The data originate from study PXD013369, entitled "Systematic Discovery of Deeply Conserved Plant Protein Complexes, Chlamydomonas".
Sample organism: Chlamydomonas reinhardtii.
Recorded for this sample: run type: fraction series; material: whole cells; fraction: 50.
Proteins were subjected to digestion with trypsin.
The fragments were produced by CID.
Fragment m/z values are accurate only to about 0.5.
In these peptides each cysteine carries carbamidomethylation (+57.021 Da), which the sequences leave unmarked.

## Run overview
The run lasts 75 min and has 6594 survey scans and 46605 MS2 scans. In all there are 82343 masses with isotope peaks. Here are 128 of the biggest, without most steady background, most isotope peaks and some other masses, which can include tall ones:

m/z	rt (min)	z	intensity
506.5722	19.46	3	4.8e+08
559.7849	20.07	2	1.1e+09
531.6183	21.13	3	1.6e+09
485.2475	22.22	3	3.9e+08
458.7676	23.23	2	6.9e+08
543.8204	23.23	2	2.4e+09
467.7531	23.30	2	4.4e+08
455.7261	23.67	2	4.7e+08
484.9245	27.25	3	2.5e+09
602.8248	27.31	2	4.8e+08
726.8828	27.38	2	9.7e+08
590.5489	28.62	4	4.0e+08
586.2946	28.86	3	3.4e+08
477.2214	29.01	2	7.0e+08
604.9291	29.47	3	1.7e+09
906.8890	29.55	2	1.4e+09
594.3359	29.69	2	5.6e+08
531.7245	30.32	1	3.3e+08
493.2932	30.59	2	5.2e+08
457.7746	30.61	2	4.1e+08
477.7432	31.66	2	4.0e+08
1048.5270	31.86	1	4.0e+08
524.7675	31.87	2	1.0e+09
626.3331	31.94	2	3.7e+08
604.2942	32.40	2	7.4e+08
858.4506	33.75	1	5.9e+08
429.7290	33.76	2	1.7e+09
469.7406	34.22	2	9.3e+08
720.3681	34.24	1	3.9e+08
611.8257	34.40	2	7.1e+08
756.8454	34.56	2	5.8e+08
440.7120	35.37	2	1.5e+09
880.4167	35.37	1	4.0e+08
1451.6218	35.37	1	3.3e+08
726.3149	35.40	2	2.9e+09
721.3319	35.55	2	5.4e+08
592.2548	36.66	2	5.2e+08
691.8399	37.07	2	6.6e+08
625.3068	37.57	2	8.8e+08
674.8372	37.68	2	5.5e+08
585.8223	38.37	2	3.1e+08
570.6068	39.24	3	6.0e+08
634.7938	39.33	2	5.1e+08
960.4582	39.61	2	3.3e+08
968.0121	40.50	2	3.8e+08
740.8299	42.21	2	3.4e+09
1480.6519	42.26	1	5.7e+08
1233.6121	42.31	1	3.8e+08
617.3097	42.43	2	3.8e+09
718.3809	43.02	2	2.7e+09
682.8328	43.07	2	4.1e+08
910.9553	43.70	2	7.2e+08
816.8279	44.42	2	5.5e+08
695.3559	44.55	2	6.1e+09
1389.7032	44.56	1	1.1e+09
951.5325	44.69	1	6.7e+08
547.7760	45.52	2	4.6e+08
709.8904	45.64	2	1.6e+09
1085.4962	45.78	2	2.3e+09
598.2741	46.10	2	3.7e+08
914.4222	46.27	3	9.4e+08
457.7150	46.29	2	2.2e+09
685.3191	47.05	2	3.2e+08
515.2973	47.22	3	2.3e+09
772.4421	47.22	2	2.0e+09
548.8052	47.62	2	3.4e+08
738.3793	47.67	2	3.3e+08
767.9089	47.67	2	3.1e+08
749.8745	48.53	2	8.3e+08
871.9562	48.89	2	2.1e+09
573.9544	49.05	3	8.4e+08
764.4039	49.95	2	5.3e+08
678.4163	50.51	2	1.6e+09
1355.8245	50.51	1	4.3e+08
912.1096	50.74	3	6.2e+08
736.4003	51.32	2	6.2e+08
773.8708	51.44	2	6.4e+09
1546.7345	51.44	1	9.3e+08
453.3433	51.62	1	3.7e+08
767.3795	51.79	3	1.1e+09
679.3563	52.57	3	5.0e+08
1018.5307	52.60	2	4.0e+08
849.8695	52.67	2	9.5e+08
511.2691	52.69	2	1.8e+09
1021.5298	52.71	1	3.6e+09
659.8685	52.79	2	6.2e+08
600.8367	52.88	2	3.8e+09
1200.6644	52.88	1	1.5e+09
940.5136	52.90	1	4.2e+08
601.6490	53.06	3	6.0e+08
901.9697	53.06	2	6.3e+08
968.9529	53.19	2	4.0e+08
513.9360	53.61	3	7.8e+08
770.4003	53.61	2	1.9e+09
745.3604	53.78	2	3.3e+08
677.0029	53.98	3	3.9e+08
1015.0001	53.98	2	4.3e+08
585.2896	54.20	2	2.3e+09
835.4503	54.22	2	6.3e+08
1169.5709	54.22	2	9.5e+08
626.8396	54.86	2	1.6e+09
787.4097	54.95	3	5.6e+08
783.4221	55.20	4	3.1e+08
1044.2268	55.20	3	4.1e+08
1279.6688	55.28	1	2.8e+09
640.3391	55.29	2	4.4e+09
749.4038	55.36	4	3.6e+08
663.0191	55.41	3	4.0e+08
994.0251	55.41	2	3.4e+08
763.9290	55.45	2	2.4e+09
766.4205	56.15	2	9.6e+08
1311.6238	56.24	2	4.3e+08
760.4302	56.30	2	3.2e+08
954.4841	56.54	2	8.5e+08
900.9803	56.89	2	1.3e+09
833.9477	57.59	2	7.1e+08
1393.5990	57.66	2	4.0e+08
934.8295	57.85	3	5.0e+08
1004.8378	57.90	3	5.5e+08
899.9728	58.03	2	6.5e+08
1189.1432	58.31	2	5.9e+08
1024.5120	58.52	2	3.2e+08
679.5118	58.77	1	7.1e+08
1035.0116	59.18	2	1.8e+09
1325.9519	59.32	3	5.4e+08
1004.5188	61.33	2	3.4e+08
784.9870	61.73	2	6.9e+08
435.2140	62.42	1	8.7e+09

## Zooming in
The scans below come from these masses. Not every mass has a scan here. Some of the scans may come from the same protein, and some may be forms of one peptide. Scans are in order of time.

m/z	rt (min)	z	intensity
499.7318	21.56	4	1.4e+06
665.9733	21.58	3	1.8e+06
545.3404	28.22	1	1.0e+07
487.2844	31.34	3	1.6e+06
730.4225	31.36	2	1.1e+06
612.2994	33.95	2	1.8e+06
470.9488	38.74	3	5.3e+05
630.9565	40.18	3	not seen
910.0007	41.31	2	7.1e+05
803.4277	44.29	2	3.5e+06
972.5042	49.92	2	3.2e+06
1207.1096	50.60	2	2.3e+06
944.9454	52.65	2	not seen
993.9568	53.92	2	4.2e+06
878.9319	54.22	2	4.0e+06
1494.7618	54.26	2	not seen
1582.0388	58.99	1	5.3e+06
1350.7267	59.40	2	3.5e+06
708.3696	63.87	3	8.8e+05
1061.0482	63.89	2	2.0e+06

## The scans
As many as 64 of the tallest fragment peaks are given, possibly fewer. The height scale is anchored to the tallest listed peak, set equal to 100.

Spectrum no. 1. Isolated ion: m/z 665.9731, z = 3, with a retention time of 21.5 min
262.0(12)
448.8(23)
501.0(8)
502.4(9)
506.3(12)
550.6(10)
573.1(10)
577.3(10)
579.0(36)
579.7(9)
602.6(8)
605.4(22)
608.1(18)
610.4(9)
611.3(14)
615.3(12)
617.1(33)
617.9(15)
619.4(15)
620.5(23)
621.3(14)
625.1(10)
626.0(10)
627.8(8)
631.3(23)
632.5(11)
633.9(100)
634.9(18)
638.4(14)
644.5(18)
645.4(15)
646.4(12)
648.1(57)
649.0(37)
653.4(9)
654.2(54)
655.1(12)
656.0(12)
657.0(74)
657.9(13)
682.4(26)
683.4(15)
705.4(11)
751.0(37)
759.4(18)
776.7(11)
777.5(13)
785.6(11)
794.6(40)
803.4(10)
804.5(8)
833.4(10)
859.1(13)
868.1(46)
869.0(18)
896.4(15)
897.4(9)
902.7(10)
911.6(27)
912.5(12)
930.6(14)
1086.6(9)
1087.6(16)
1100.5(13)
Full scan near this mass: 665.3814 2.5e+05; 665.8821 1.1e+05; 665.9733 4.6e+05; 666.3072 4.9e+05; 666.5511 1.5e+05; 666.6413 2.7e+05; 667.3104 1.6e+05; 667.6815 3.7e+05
Fragment matches: 262.0 = b2 | 448.8 = b8-H2O++ or y7++ | 502.4 = y4 | 506.3 = y8++ | 550.6 = b10++ | 579.0 = y15+++ | 610.4 = y10++ or b11-H2O++ | 615.3 = b5-H2O | 617.1 = y16+++ | 619.4 = b11++ | 631.3 = y5 | 654.2 = y11++ | 682.4 = y12++ | 751.0 = y13++ | 759.4 = y6 | 777.5 = b7 | 794.6 = y14++ | 868.1 = y15++ | 896.4 = y7 | 897.4 = y7 isotope | 911.6 = b16++ | 1100.5 = b10
Likeliest peptide: FNFSHGSHADHQEVLDR 99%

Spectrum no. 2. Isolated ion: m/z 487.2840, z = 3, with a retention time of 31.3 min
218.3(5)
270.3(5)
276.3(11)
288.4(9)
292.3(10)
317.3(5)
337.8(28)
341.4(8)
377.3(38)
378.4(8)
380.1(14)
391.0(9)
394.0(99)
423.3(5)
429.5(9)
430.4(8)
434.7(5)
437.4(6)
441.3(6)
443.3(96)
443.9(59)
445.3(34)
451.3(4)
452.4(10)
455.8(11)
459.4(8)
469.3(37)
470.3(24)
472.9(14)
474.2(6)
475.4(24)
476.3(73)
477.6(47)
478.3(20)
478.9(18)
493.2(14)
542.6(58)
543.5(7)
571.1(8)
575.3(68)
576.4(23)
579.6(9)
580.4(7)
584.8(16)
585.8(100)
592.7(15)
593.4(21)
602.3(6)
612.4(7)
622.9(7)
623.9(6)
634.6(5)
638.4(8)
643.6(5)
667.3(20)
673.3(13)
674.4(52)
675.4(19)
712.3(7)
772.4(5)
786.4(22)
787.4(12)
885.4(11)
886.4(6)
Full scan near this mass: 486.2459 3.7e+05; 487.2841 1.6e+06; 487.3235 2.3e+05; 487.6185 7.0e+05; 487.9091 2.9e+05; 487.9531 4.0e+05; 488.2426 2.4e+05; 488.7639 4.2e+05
Fragment matches: 288.4 = y5++ | 337.8 = y6++ | 377.3 = y3 | 378.4 = y3 isotope | 394.0 = b7++ or y7++ | 443.3 = b8++ | 474.2 = b4 | 476.3 = y4 | 542.6 = b10++ | 571.1 = y11++ | 575.3 = y5 | 576.4 = y5 isotope | 592.7 = b11++ | 602.3 = b5 | 643.6 = b12++ | 673.3 = b6 | 674.4 = y6 | 675.4 = y6 isotope | 786.4 = b7 | 885.4 = b8 | 886.4 = b8 isotope
Likeliest peptide: YRPGQAIVVVTTR 99%

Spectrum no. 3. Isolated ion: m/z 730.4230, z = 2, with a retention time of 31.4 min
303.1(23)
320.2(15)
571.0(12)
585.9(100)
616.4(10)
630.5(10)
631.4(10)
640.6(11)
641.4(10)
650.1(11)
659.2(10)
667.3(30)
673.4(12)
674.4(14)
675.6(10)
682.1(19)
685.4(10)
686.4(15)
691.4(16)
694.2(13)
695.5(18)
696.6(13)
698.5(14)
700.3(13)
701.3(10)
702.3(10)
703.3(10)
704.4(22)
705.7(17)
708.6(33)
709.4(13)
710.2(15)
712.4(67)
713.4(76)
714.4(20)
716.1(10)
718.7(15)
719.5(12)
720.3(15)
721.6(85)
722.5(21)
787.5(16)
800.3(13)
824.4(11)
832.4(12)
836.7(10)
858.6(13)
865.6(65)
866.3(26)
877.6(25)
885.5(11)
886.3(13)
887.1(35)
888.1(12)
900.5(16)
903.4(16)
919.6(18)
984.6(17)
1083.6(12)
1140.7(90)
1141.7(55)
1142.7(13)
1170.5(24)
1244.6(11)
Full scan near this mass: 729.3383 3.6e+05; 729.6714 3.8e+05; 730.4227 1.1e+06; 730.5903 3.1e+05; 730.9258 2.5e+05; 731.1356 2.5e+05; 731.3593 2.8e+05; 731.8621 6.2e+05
The same neutral mass as scan 2, in a different charge state and at about the same time. Shared peaks include scan 2's b6, b8, y6 and y11++.
Fragment matches: 303.1 = b2-NH3 | 320.2 = b2 | 571.0 = y11++ | 673.4 = b6 | 674.4 = y6 | 721.6 = p-H2O++ | 787.5 = y7 | 858.6 = y8 | 885.5 = b8 | 984.6 = b9 | 1083.6 = b10 | 1140.7 = y11 | 1141.7 = y11 isotope
Likeliest peptide: YRPGQAIVVVTTR 99%

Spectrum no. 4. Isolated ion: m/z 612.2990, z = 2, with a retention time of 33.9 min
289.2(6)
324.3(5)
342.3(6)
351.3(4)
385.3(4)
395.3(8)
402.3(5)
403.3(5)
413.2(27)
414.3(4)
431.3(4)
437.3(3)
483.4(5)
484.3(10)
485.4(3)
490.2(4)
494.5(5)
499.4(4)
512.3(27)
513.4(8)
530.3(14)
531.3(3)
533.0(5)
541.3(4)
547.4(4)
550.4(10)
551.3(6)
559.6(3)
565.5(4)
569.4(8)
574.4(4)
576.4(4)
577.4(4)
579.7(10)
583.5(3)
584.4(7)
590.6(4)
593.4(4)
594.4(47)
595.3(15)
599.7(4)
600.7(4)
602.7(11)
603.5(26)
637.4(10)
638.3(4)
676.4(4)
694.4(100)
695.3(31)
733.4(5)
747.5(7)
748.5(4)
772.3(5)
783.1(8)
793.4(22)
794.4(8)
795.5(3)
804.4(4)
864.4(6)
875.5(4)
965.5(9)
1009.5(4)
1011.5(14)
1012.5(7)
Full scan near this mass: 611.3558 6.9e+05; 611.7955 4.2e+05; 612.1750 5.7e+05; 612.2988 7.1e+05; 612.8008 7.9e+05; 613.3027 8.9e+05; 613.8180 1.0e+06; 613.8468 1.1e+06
Fragment matches: 342.3 = b3-H2O | 385.3 = y3-H2O | 413.2 = b4-H2O | 414.3 = b4-H2O isotope | 431.3 = b4 | 512.3 = b5-H2O | 513.4 = b5-H2O isotope | 530.3 = b5 | 531.3 = b5 isotope | 550.4 = y4 | 569.4 = b6-H2O | 603.5 = p-H2O++ | 637.4 = y5 | 638.3 = y5 isotope | 676.4 = y6-H2O | 694.4 = y6 | 695.3 = y6 isotope | 793.4 = y7 | 794.4 = y7 isotope | 864.4 = y8 | 965.5 = y9
Likeliest peptide: EETAVGSFVER 99%

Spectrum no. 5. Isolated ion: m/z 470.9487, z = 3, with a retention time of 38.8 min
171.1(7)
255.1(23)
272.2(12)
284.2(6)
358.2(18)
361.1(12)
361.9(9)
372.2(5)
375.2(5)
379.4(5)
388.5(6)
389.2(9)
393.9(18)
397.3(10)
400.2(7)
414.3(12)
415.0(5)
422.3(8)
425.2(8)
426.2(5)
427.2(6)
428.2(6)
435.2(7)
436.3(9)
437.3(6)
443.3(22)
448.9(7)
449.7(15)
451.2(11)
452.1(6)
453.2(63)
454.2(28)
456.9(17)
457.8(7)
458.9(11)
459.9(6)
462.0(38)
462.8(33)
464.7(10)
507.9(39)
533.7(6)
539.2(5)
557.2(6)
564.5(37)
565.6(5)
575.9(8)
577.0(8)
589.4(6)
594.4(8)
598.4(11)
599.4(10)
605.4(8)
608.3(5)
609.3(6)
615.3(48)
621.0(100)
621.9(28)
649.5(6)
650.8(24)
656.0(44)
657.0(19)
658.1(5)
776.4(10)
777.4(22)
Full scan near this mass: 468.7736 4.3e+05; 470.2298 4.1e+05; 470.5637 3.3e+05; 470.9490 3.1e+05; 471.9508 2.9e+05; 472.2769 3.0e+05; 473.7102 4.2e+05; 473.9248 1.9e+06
Fragment matches: 171.1 = b2 | 284.2 = b3 | 393.9 = y7++ | 397.3 = b4 | 451.2 = y8++ | 507.9 = y9++ | 557.2 = y5 | 564.5 = y10++ | 621.0 = y11++
Likeliest peptide: VALLLDTKGPEVR 99%

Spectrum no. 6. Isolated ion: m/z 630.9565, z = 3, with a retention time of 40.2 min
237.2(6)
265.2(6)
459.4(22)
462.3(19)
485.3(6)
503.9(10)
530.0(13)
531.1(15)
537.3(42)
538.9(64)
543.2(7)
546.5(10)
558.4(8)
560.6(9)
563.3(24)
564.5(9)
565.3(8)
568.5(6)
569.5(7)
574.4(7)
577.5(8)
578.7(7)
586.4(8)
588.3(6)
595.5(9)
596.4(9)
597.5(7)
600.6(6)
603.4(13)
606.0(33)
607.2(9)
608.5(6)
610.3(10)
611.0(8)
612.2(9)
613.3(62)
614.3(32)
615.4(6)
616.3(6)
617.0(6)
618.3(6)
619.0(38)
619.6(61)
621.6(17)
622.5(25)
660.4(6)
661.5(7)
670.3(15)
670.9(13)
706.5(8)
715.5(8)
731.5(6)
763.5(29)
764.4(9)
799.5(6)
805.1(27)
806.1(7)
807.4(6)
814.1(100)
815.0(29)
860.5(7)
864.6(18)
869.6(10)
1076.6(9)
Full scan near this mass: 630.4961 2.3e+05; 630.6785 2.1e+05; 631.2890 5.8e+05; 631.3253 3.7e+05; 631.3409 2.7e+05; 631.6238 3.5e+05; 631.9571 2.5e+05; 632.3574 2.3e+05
Fragment matches: 237.2 = a2 | 265.2 = b2 | 462.3 = y4 | 503.9 = y9++ | 563.3 = y5 | 564.5 = y5 isotope | 577.5 = y10++ | 606.0 = y11++ | 670.3 = y12++ | 706.5 = b12-H2O++ | 715.5 = b12++ | 763.5 = y7 | 764.4 = y7 isotope | 799.5 = b14-H2O++ | 805.1 = y14-H2O++ | 814.1 = y14++ | 864.6 = y15++
Likeliest peptide: YTTWEGFKDEATGETR 99%

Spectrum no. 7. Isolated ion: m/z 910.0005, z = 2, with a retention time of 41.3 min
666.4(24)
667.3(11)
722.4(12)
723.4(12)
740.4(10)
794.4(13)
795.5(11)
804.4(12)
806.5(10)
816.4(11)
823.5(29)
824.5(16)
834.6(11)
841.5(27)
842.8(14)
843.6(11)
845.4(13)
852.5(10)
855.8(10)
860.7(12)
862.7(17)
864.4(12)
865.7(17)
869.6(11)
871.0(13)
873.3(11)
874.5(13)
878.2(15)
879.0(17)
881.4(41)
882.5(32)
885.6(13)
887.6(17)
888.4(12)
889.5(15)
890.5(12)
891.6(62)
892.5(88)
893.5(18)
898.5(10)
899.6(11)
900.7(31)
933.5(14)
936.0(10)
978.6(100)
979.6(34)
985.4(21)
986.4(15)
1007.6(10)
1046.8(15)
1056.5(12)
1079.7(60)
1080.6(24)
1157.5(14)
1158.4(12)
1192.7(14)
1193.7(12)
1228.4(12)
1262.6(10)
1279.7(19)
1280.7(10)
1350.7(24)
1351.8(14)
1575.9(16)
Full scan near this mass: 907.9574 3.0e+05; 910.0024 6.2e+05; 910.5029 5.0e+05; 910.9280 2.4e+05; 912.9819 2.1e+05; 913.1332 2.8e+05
Fragment matches: 722.4 = b8-H2O | 723.4 = b8-NH3 | 740.4 = b8 | 794.4 = y8 | 823.5 = b9-H2O | 841.5 = b9 | 881.4 = y9 | 900.7 = p-H2O++ | 978.6 = y10 | 979.6 = y10 isotope | 1007.6 = b11-H2O | 1079.7 = y11 | 1080.6 = y11 isotope | 1192.7 = y12 | 1279.7 = y13 | 1280.7 = y13 isotope | 1350.7 = y14 | 1351.8 = y14 isotope | 1575.9 = b17
Likeliest peptide: PASNVASLTPSPAPTALPK 99%

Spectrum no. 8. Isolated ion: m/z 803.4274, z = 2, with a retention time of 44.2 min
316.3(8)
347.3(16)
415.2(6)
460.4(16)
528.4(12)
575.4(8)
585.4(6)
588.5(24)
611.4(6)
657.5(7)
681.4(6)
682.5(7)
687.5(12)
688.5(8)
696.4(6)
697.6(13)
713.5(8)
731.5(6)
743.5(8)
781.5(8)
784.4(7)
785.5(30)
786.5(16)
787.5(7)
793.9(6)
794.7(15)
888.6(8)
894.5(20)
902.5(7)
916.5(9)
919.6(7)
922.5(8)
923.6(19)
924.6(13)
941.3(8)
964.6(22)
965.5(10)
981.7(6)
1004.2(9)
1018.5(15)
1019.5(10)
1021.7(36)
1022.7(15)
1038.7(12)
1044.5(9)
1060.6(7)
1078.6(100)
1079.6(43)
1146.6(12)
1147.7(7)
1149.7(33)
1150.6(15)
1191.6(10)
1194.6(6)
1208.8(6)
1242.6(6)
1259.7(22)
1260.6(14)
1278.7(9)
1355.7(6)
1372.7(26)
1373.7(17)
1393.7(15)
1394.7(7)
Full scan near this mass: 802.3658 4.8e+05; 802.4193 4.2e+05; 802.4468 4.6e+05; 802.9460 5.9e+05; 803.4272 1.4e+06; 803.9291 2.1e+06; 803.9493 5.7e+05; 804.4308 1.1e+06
Fragment matches: 347.3 = y3 | 460.4 = y4 | 528.4 = b5 | 575.4 = y11++ | 585.4 = b6 | 588.5 = y5 | 687.5 = y6 | 697.6 = y13++ | 784.4 = y7-NH3 | 794.7 = p-H2O++ | 902.5 = b9-NH3 | 919.6 = b9 | 964.6 = y8 | 965.5 = y8 isotope | 1018.5 = b10 | 1019.5 = b10 isotope | 1021.7 = y9 | 1022.7 = y9 isotope | 1060.6 = y10-H2O | 1078.6 = y10 | 1079.6 = y10 isotope | 1146.6 = b11 | 1147.7 = b11 isotope | 1149.7 = y11 | 1150.6 = y11 isotope | 1242.6 = b12-NH3 | 1259.7 = b12 | 1260.6 = b12 isotope | 1278.7 = y12 | 1355.7 = b13-NH3 | 1372.7 = b13 | 1373.7 = b13 isotope | 1393.7 = y13 | 1394.7 = y13 isotope
Likeliest peptide: VLDEAGGYNVQIISK 99%

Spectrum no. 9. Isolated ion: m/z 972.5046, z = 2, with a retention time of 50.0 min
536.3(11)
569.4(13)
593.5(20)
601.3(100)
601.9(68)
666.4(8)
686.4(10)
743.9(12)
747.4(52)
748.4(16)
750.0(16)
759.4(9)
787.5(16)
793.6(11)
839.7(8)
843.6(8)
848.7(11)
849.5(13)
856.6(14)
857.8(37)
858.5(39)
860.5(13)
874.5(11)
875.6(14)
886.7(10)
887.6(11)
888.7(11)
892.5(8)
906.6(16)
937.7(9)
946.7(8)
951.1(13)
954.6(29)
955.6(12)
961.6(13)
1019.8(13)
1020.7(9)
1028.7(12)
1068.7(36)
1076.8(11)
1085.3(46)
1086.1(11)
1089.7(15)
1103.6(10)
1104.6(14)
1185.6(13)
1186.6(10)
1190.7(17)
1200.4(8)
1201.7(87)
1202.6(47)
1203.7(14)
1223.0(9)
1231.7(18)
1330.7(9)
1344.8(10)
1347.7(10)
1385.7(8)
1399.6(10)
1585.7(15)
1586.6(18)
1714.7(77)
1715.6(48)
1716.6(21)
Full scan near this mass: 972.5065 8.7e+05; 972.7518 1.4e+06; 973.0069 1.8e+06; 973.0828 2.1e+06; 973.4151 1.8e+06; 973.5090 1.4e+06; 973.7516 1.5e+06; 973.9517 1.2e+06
Fragment matches: 569.4 = a6 | 787.5 = y9 | 874.5 = y10 | 961.6 = y11 | 1089.7 = y13 | 1330.7 = y15-NH3 | 1347.7 = y15 | 1585.7 = b18 | 1586.6 = b18 isotope
Likeliest peptide: LVADVVEEGASSGASAAAALR 90%

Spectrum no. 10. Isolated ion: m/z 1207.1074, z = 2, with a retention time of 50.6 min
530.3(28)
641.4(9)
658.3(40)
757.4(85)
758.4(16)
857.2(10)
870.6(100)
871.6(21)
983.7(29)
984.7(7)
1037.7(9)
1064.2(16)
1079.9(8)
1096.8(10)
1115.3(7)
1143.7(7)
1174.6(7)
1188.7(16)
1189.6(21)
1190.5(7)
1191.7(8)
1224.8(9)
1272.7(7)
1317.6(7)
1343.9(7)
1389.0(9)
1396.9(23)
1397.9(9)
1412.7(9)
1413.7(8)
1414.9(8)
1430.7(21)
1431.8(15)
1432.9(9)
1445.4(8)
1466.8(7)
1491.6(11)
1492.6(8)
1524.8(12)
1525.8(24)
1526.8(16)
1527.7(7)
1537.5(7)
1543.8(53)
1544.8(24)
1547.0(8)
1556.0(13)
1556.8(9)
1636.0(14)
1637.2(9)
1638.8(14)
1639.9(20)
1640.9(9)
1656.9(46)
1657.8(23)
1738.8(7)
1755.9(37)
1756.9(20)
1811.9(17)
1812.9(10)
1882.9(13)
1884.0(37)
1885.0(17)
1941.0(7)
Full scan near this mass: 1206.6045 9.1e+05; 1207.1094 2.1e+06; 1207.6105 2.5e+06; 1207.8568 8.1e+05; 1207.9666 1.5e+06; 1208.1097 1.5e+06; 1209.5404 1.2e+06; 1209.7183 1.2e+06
Fragment matches: 530.3 = y5 | 641.4 = b7-H2O | 658.3 = y6 | 757.4 = y7 | 758.4 = y7 isotope | 870.6 = y8 | 871.6 = y8 isotope | 983.7 = y9 | 984.7 = y9 isotope | 1079.9 = y20++ | 1096.8 = y10 | 1115.3 = y21++ | 1189.6 = b12 | 1190.5 = b12 isotope | 1224.8 = y11 | 1317.6 = b13 | 1396.9 = y13 | 1397.9 = y13 isotope | 1412.7 = b14-H2O | 1430.7 = b14 | 1431.8 = b14 isotope | 1524.8 = y14 | 1525.8 = b15-H2O | 1543.8 = b15 | 1544.8 = b15 isotope | 1638.8 = b16-H2O | 1639.9 = y15 | 1640.9 = y15 isotope | 1656.9 = b16 | 1657.8 = b16 isotope | 1738.8 = b17-NH3 | 1755.9 = b17 | 1756.9 = b17 isotope | 1811.9 = y17 | 1812.9 = y17 isotope | 1882.9 = y18 | 1884.0 = b18 | 1885.0 = b18 isotope | 1941.0 = b19
Likeliest peptide: LAAFQAGDDQGDQLIIVQGPSNR 99%

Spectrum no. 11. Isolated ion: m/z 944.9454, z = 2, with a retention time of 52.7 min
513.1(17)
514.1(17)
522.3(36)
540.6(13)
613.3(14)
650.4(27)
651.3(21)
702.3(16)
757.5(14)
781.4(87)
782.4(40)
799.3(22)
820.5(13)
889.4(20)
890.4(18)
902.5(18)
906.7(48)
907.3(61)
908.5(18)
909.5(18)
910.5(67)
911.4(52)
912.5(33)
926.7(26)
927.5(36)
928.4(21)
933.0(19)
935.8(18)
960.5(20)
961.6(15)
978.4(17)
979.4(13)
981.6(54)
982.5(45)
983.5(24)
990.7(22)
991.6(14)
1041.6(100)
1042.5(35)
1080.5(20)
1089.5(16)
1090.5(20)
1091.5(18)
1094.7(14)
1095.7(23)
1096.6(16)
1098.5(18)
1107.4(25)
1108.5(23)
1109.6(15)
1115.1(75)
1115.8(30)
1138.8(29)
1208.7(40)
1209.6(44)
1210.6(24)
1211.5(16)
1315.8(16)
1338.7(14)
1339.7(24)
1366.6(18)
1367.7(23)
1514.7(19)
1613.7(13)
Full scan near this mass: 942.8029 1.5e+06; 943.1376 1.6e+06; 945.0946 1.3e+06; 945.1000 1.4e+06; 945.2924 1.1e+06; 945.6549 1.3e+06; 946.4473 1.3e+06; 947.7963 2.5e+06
Fragment matches: 522.3 = y4 | 650.4 = y5 | 781.4 = y6 | 782.4 = y6 isotope | 820.5 = y14++ | 889.4 = b8-H2O | 907.3 = b8 | 908.5 = b8 isotope | 910.5 = y7 | 978.4 = b9 | 979.4 = b9 isotope | 981.6 = y8 | 1089.5 = b10-H2O | 1094.7 = y9 | 1107.4 = b10 | 1209.6 = y10 | 1210.6 = y10 isotope | 1338.7 = y11 | 1366.6 = b12
Likeliest peptide: TFATEEDLAEMQFVTR as its M+1 isotope 99%

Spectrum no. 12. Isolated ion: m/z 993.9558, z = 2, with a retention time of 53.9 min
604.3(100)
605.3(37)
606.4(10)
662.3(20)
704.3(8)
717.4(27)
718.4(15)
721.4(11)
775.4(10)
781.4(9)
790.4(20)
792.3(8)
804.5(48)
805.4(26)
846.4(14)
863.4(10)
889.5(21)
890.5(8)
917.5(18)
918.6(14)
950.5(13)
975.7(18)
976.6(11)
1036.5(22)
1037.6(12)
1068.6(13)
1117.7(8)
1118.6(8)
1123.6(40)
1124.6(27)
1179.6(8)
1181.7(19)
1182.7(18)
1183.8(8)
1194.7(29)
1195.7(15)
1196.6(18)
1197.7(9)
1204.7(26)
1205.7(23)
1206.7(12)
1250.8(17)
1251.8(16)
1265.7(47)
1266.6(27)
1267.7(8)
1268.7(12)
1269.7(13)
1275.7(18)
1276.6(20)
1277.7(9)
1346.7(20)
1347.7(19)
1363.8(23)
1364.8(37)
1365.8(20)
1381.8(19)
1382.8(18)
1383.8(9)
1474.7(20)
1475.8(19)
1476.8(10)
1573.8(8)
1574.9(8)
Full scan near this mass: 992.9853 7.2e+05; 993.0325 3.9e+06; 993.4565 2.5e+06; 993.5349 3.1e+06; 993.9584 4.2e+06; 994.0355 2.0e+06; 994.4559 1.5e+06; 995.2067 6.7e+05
Fragment matches: 604.3 = b5-H2O | 605.3 = b5-H2O isotope | 662.3 = y6 | 704.3 = b6-NH3 | 721.4 = b6 | 775.4 = b7-NH3 | 790.4 = y7 | 792.3 = b7 | 846.4 = b8-NH3 | 863.4 = b8 | 889.5 = y8 | 890.5 = y8 isotope | 950.5 = b9 | 1036.5 = y9 | 1037.6 = y9 isotope | 1123.6 = y10 | 1124.6 = y10 isotope | 1179.6 = b11-NH3 | 1194.7 = y11 | 1195.7 = y11 isotope | 1196.6 = b11 | 1197.7 = b11 isotope | 1265.7 = y12 | 1266.6 = y12 isotope | 1346.7 = y13-H2O | 1364.8 = y13 | 1365.8 = y13 isotope
Likeliest peptide: NNMDFVAASFVQSADDVR as its M+1 isotope 90%

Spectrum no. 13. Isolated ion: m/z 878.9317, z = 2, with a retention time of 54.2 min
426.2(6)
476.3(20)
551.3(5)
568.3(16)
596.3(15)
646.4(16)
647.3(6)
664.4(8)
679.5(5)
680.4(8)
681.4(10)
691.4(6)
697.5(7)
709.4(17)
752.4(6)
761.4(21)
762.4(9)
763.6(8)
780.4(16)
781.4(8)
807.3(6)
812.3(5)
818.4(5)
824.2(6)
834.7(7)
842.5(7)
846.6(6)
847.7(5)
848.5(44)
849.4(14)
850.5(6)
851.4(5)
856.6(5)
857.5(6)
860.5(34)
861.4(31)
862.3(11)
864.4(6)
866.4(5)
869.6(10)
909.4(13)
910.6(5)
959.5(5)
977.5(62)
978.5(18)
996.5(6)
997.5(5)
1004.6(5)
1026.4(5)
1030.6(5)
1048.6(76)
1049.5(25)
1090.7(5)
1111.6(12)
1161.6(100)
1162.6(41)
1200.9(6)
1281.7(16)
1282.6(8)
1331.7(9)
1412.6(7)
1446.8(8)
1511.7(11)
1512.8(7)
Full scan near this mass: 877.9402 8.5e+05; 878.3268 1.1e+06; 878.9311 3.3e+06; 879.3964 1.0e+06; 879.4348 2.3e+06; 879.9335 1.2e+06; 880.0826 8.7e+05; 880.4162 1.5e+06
Fragment matches: 426.2 = b3 | 476.3 = y4 | 568.3 = a5 | 596.3 = b5 | 646.4 = y6 | 647.3 = y6 isotope | 681.4 = a6 | 691.4 = b6-H2O | 709.4 = b6 | 752.4 = a7 | 761.4 = y7 | 780.4 = b7 | 781.4 = b7 isotope | 848.5 = y8 | 849.4 = y8 isotope | 909.4 = b8 | 910.6 = b8 isotope | 959.5 = y9-H2O | 977.5 = y9 | 996.5 = b9 | 1030.6 = y10-H2O | 1048.6 = y10 | 1049.5 = y10 isotope | 1111.6 = b10 | 1161.6 = y11 | 1162.6 = y11 isotope | 1281.7 = b12 | 1282.6 = b12 isotope | 1331.7 = y13 | 1412.6 = b13 | 1446.8 = y14 | 1511.7 = b14 | 1512.8 = b14 isotope
Likeliest peptide: YFDGILAESDGIMVAR 99%

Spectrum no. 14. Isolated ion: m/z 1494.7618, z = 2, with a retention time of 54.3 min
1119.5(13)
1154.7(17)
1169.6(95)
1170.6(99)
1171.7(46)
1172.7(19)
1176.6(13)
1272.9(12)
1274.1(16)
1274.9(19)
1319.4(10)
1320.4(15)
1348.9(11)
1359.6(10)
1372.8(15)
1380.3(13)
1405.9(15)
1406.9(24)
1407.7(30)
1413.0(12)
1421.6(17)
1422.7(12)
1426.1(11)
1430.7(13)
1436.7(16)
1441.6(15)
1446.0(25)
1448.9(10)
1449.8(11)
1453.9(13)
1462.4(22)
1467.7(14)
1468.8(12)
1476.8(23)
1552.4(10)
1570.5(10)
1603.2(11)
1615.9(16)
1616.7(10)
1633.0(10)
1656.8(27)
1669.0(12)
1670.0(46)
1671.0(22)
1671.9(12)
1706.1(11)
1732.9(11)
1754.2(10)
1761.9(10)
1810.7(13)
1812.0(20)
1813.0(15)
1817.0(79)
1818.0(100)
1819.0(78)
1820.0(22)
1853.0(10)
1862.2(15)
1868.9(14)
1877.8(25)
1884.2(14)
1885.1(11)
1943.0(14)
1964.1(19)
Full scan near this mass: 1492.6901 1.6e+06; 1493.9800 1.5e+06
Fragment matches: 1176.6 = b11 | 1348.9 = y12 | 1372.8 = b13 | 1446.0 = y13 | 1615.9 = y15 | 1616.7 = y15 isotope | 1754.2 = b17 | 1812.0 = y17 | 1813.0 = y17 isotope | 1943.0 = y18 | 1964.1 = b19-H2O
Likeliest peptide: NVNLPGVHVDMPVLGPNDINDVQNFAAK as its M+1 isotope 45%

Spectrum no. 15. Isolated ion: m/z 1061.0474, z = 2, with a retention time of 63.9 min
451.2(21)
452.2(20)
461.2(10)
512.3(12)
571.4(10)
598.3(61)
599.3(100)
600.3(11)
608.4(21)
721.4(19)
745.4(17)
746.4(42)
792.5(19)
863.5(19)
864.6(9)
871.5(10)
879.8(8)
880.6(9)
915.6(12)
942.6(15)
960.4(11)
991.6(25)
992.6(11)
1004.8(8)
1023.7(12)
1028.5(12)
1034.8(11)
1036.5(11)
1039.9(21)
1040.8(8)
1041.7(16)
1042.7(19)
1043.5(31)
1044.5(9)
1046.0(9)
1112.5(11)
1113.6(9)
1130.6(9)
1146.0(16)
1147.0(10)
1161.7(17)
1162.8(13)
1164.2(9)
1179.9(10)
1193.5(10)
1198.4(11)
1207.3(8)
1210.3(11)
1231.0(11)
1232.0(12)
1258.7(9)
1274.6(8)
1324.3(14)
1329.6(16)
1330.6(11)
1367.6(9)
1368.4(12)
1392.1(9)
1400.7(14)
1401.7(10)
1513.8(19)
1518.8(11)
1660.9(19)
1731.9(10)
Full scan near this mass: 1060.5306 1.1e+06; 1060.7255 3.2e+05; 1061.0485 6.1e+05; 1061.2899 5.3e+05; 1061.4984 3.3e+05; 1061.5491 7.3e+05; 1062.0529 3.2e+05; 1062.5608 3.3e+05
Fragment matches: 461.2 = y4 | 608.4 = y5 | 721.4 = y6 | 792.5 = y7 | 863.5 = y8 | 864.6 = y8 isotope | 942.6 = b9-H2O | 960.4 = b9 | 991.6 = y9 | 992.6 = y9 isotope | 1112.5 = b11-H2O | 1113.6 = b11-H2O isotope | 1130.6 = b11 | 1161.7 = y11 | 1162.8 = y11 isotope | 1258.7 = b12 | 1329.6 = b13 | 1330.6 = b13 isotope | 1400.7 = b14 | 1401.7 = b14 isotope | 1513.8 = b15 | 1518.8 = y14 | 1660.9 = b16 | 1731.9 = b17
Likeliest peptide: SLTAMVDELVAQAALFAQDK 99%

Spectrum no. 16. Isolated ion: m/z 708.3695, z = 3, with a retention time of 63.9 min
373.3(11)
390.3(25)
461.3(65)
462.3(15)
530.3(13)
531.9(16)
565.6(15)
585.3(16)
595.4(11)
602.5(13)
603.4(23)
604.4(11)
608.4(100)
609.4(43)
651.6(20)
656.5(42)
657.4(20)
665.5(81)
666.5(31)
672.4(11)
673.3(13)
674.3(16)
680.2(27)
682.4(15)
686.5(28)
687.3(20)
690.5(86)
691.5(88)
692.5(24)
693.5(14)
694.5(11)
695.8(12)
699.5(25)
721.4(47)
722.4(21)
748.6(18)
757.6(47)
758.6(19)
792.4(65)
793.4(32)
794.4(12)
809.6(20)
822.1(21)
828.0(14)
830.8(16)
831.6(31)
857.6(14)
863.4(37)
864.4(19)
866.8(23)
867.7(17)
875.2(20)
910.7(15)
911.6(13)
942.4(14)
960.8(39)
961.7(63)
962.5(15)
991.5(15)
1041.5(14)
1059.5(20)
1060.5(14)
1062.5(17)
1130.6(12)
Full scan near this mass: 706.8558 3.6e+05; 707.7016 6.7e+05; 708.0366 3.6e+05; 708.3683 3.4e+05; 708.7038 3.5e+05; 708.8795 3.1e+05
Fragment matches: 373.3 = b4 | 390.3 = y3 | 461.3 = y4 | 462.3 = y4 isotope | 530.3 = b10++ | 531.9 = y10++ | 585.3 = b6-H2O | 603.4 = b6 | 604.4 = b6 isotope | 608.4 = y5 | 609.4 = y5 isotope | 656.5 = b13-H2O++ | 665.5 = b13++ | 721.4 = y6 | 722.4 = y6 isotope | 748.6 = b15-H2O++ | 757.6 = b15++ | 792.4 = y7 | 793.4 = y7 isotope | 809.6 = y15++ | 822.1 = b16-H2O++ | 863.4 = y8 | 864.4 = y8 isotope | 866.8 = b17++ | 875.2 = y16++ | 910.7 = y17++ | 991.5 = y9 | 1041.5 = b10-H2O | 1059.5 = b10 | 1060.5 = b10 isotope | 1062.5 = y10 | 1130.6 = b11
Likeliest peptide: SLTAMVDELVAQAALFAQDK as its M+2 isotope 99%

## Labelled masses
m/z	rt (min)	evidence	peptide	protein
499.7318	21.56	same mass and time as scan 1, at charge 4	FNFSHGSHADHQEVLDR	Pyruvate kinase (A0A2K3DV78)
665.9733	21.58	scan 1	FNFSHGSHADHQEVLDR	Pyruvate kinase (A0A2K3DV78)
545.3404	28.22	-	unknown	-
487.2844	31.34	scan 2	YRPGQAIVVVTTR	Pyruvate kinase (A0A2K3DV78)
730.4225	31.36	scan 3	YRPGQAIVVVTTR	Pyruvate kinase (A0A2K3DV78)
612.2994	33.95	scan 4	EETAVGSFVER	Pyruvate kinase (A0A2K3DV78)
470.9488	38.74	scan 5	VALLLDTKGPEVR	Pyruvate kinase (A0A2K3DV78)
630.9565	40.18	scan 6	YTTWEGFKDEATGETR	Pyruvate kinase (A0A2K3DV78)
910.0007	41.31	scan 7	PASNVASLTPSPAPTALPK	Pyruvate kinase (A0A2K3DV78)
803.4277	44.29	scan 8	VLDEAGGYNVQIISK	Pyruvate kinase (A0A2K3DV78)
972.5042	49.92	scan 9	LVADVVEEGASSGASAAAALR	Pyruvate kinase (A0A2K3DV78)
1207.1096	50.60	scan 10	LAAFQAGDDQGDQLIIVQGPSNR	Pyruvate kinase (A0A2K3DV78)
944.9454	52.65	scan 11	TFATEEDLAEMQFVTR as its M+1 isotope	Pyruvate kinase (A0A2K3DV78)
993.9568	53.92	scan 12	NNMDFVAASFVQSADDVR as its M+1 isotope	Pyruvate kinase (A0A2K3DV78)
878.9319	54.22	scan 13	YFDGILAESDGIMVAR	Pyruvate kinase (A0A2K3DV78)
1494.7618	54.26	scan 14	NVNLPGVHVDMPVLGPNDINDVQNFAAK as its M+1 isotope (only a guess)	Pyruvate kinase (A0A2K3DV78), if the peptide is right
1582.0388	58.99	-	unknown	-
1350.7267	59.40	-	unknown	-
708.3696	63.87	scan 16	SLTAMVDELVAQAALFAQDK as its M+2 isotope	Pyruvate kinase (A0A2K3DV78)
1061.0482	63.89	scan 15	SLTAMVDELVAQAALFAQDK	Pyruvate kinase (A0A2K3DV78)

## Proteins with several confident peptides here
- Scans 1, 2, 3, 4, 5, 6, 7, 8, 9, 10, 11, 12, 13, 15 and 16: 13 peptides of Pyruvate kinase (CHLRE_03g144847v5, A0A2K3DV78). These scans cover residues 1084-1094, 1165-1177, 1220-1258, 1331-1347, 1361-1373, 1400-1415, 1496-1513, 1889-1909, 1921-1939, 2188-2202, 2211-2226 and 2419-2438 of its 2523 residues. Scan 14 may belong here too.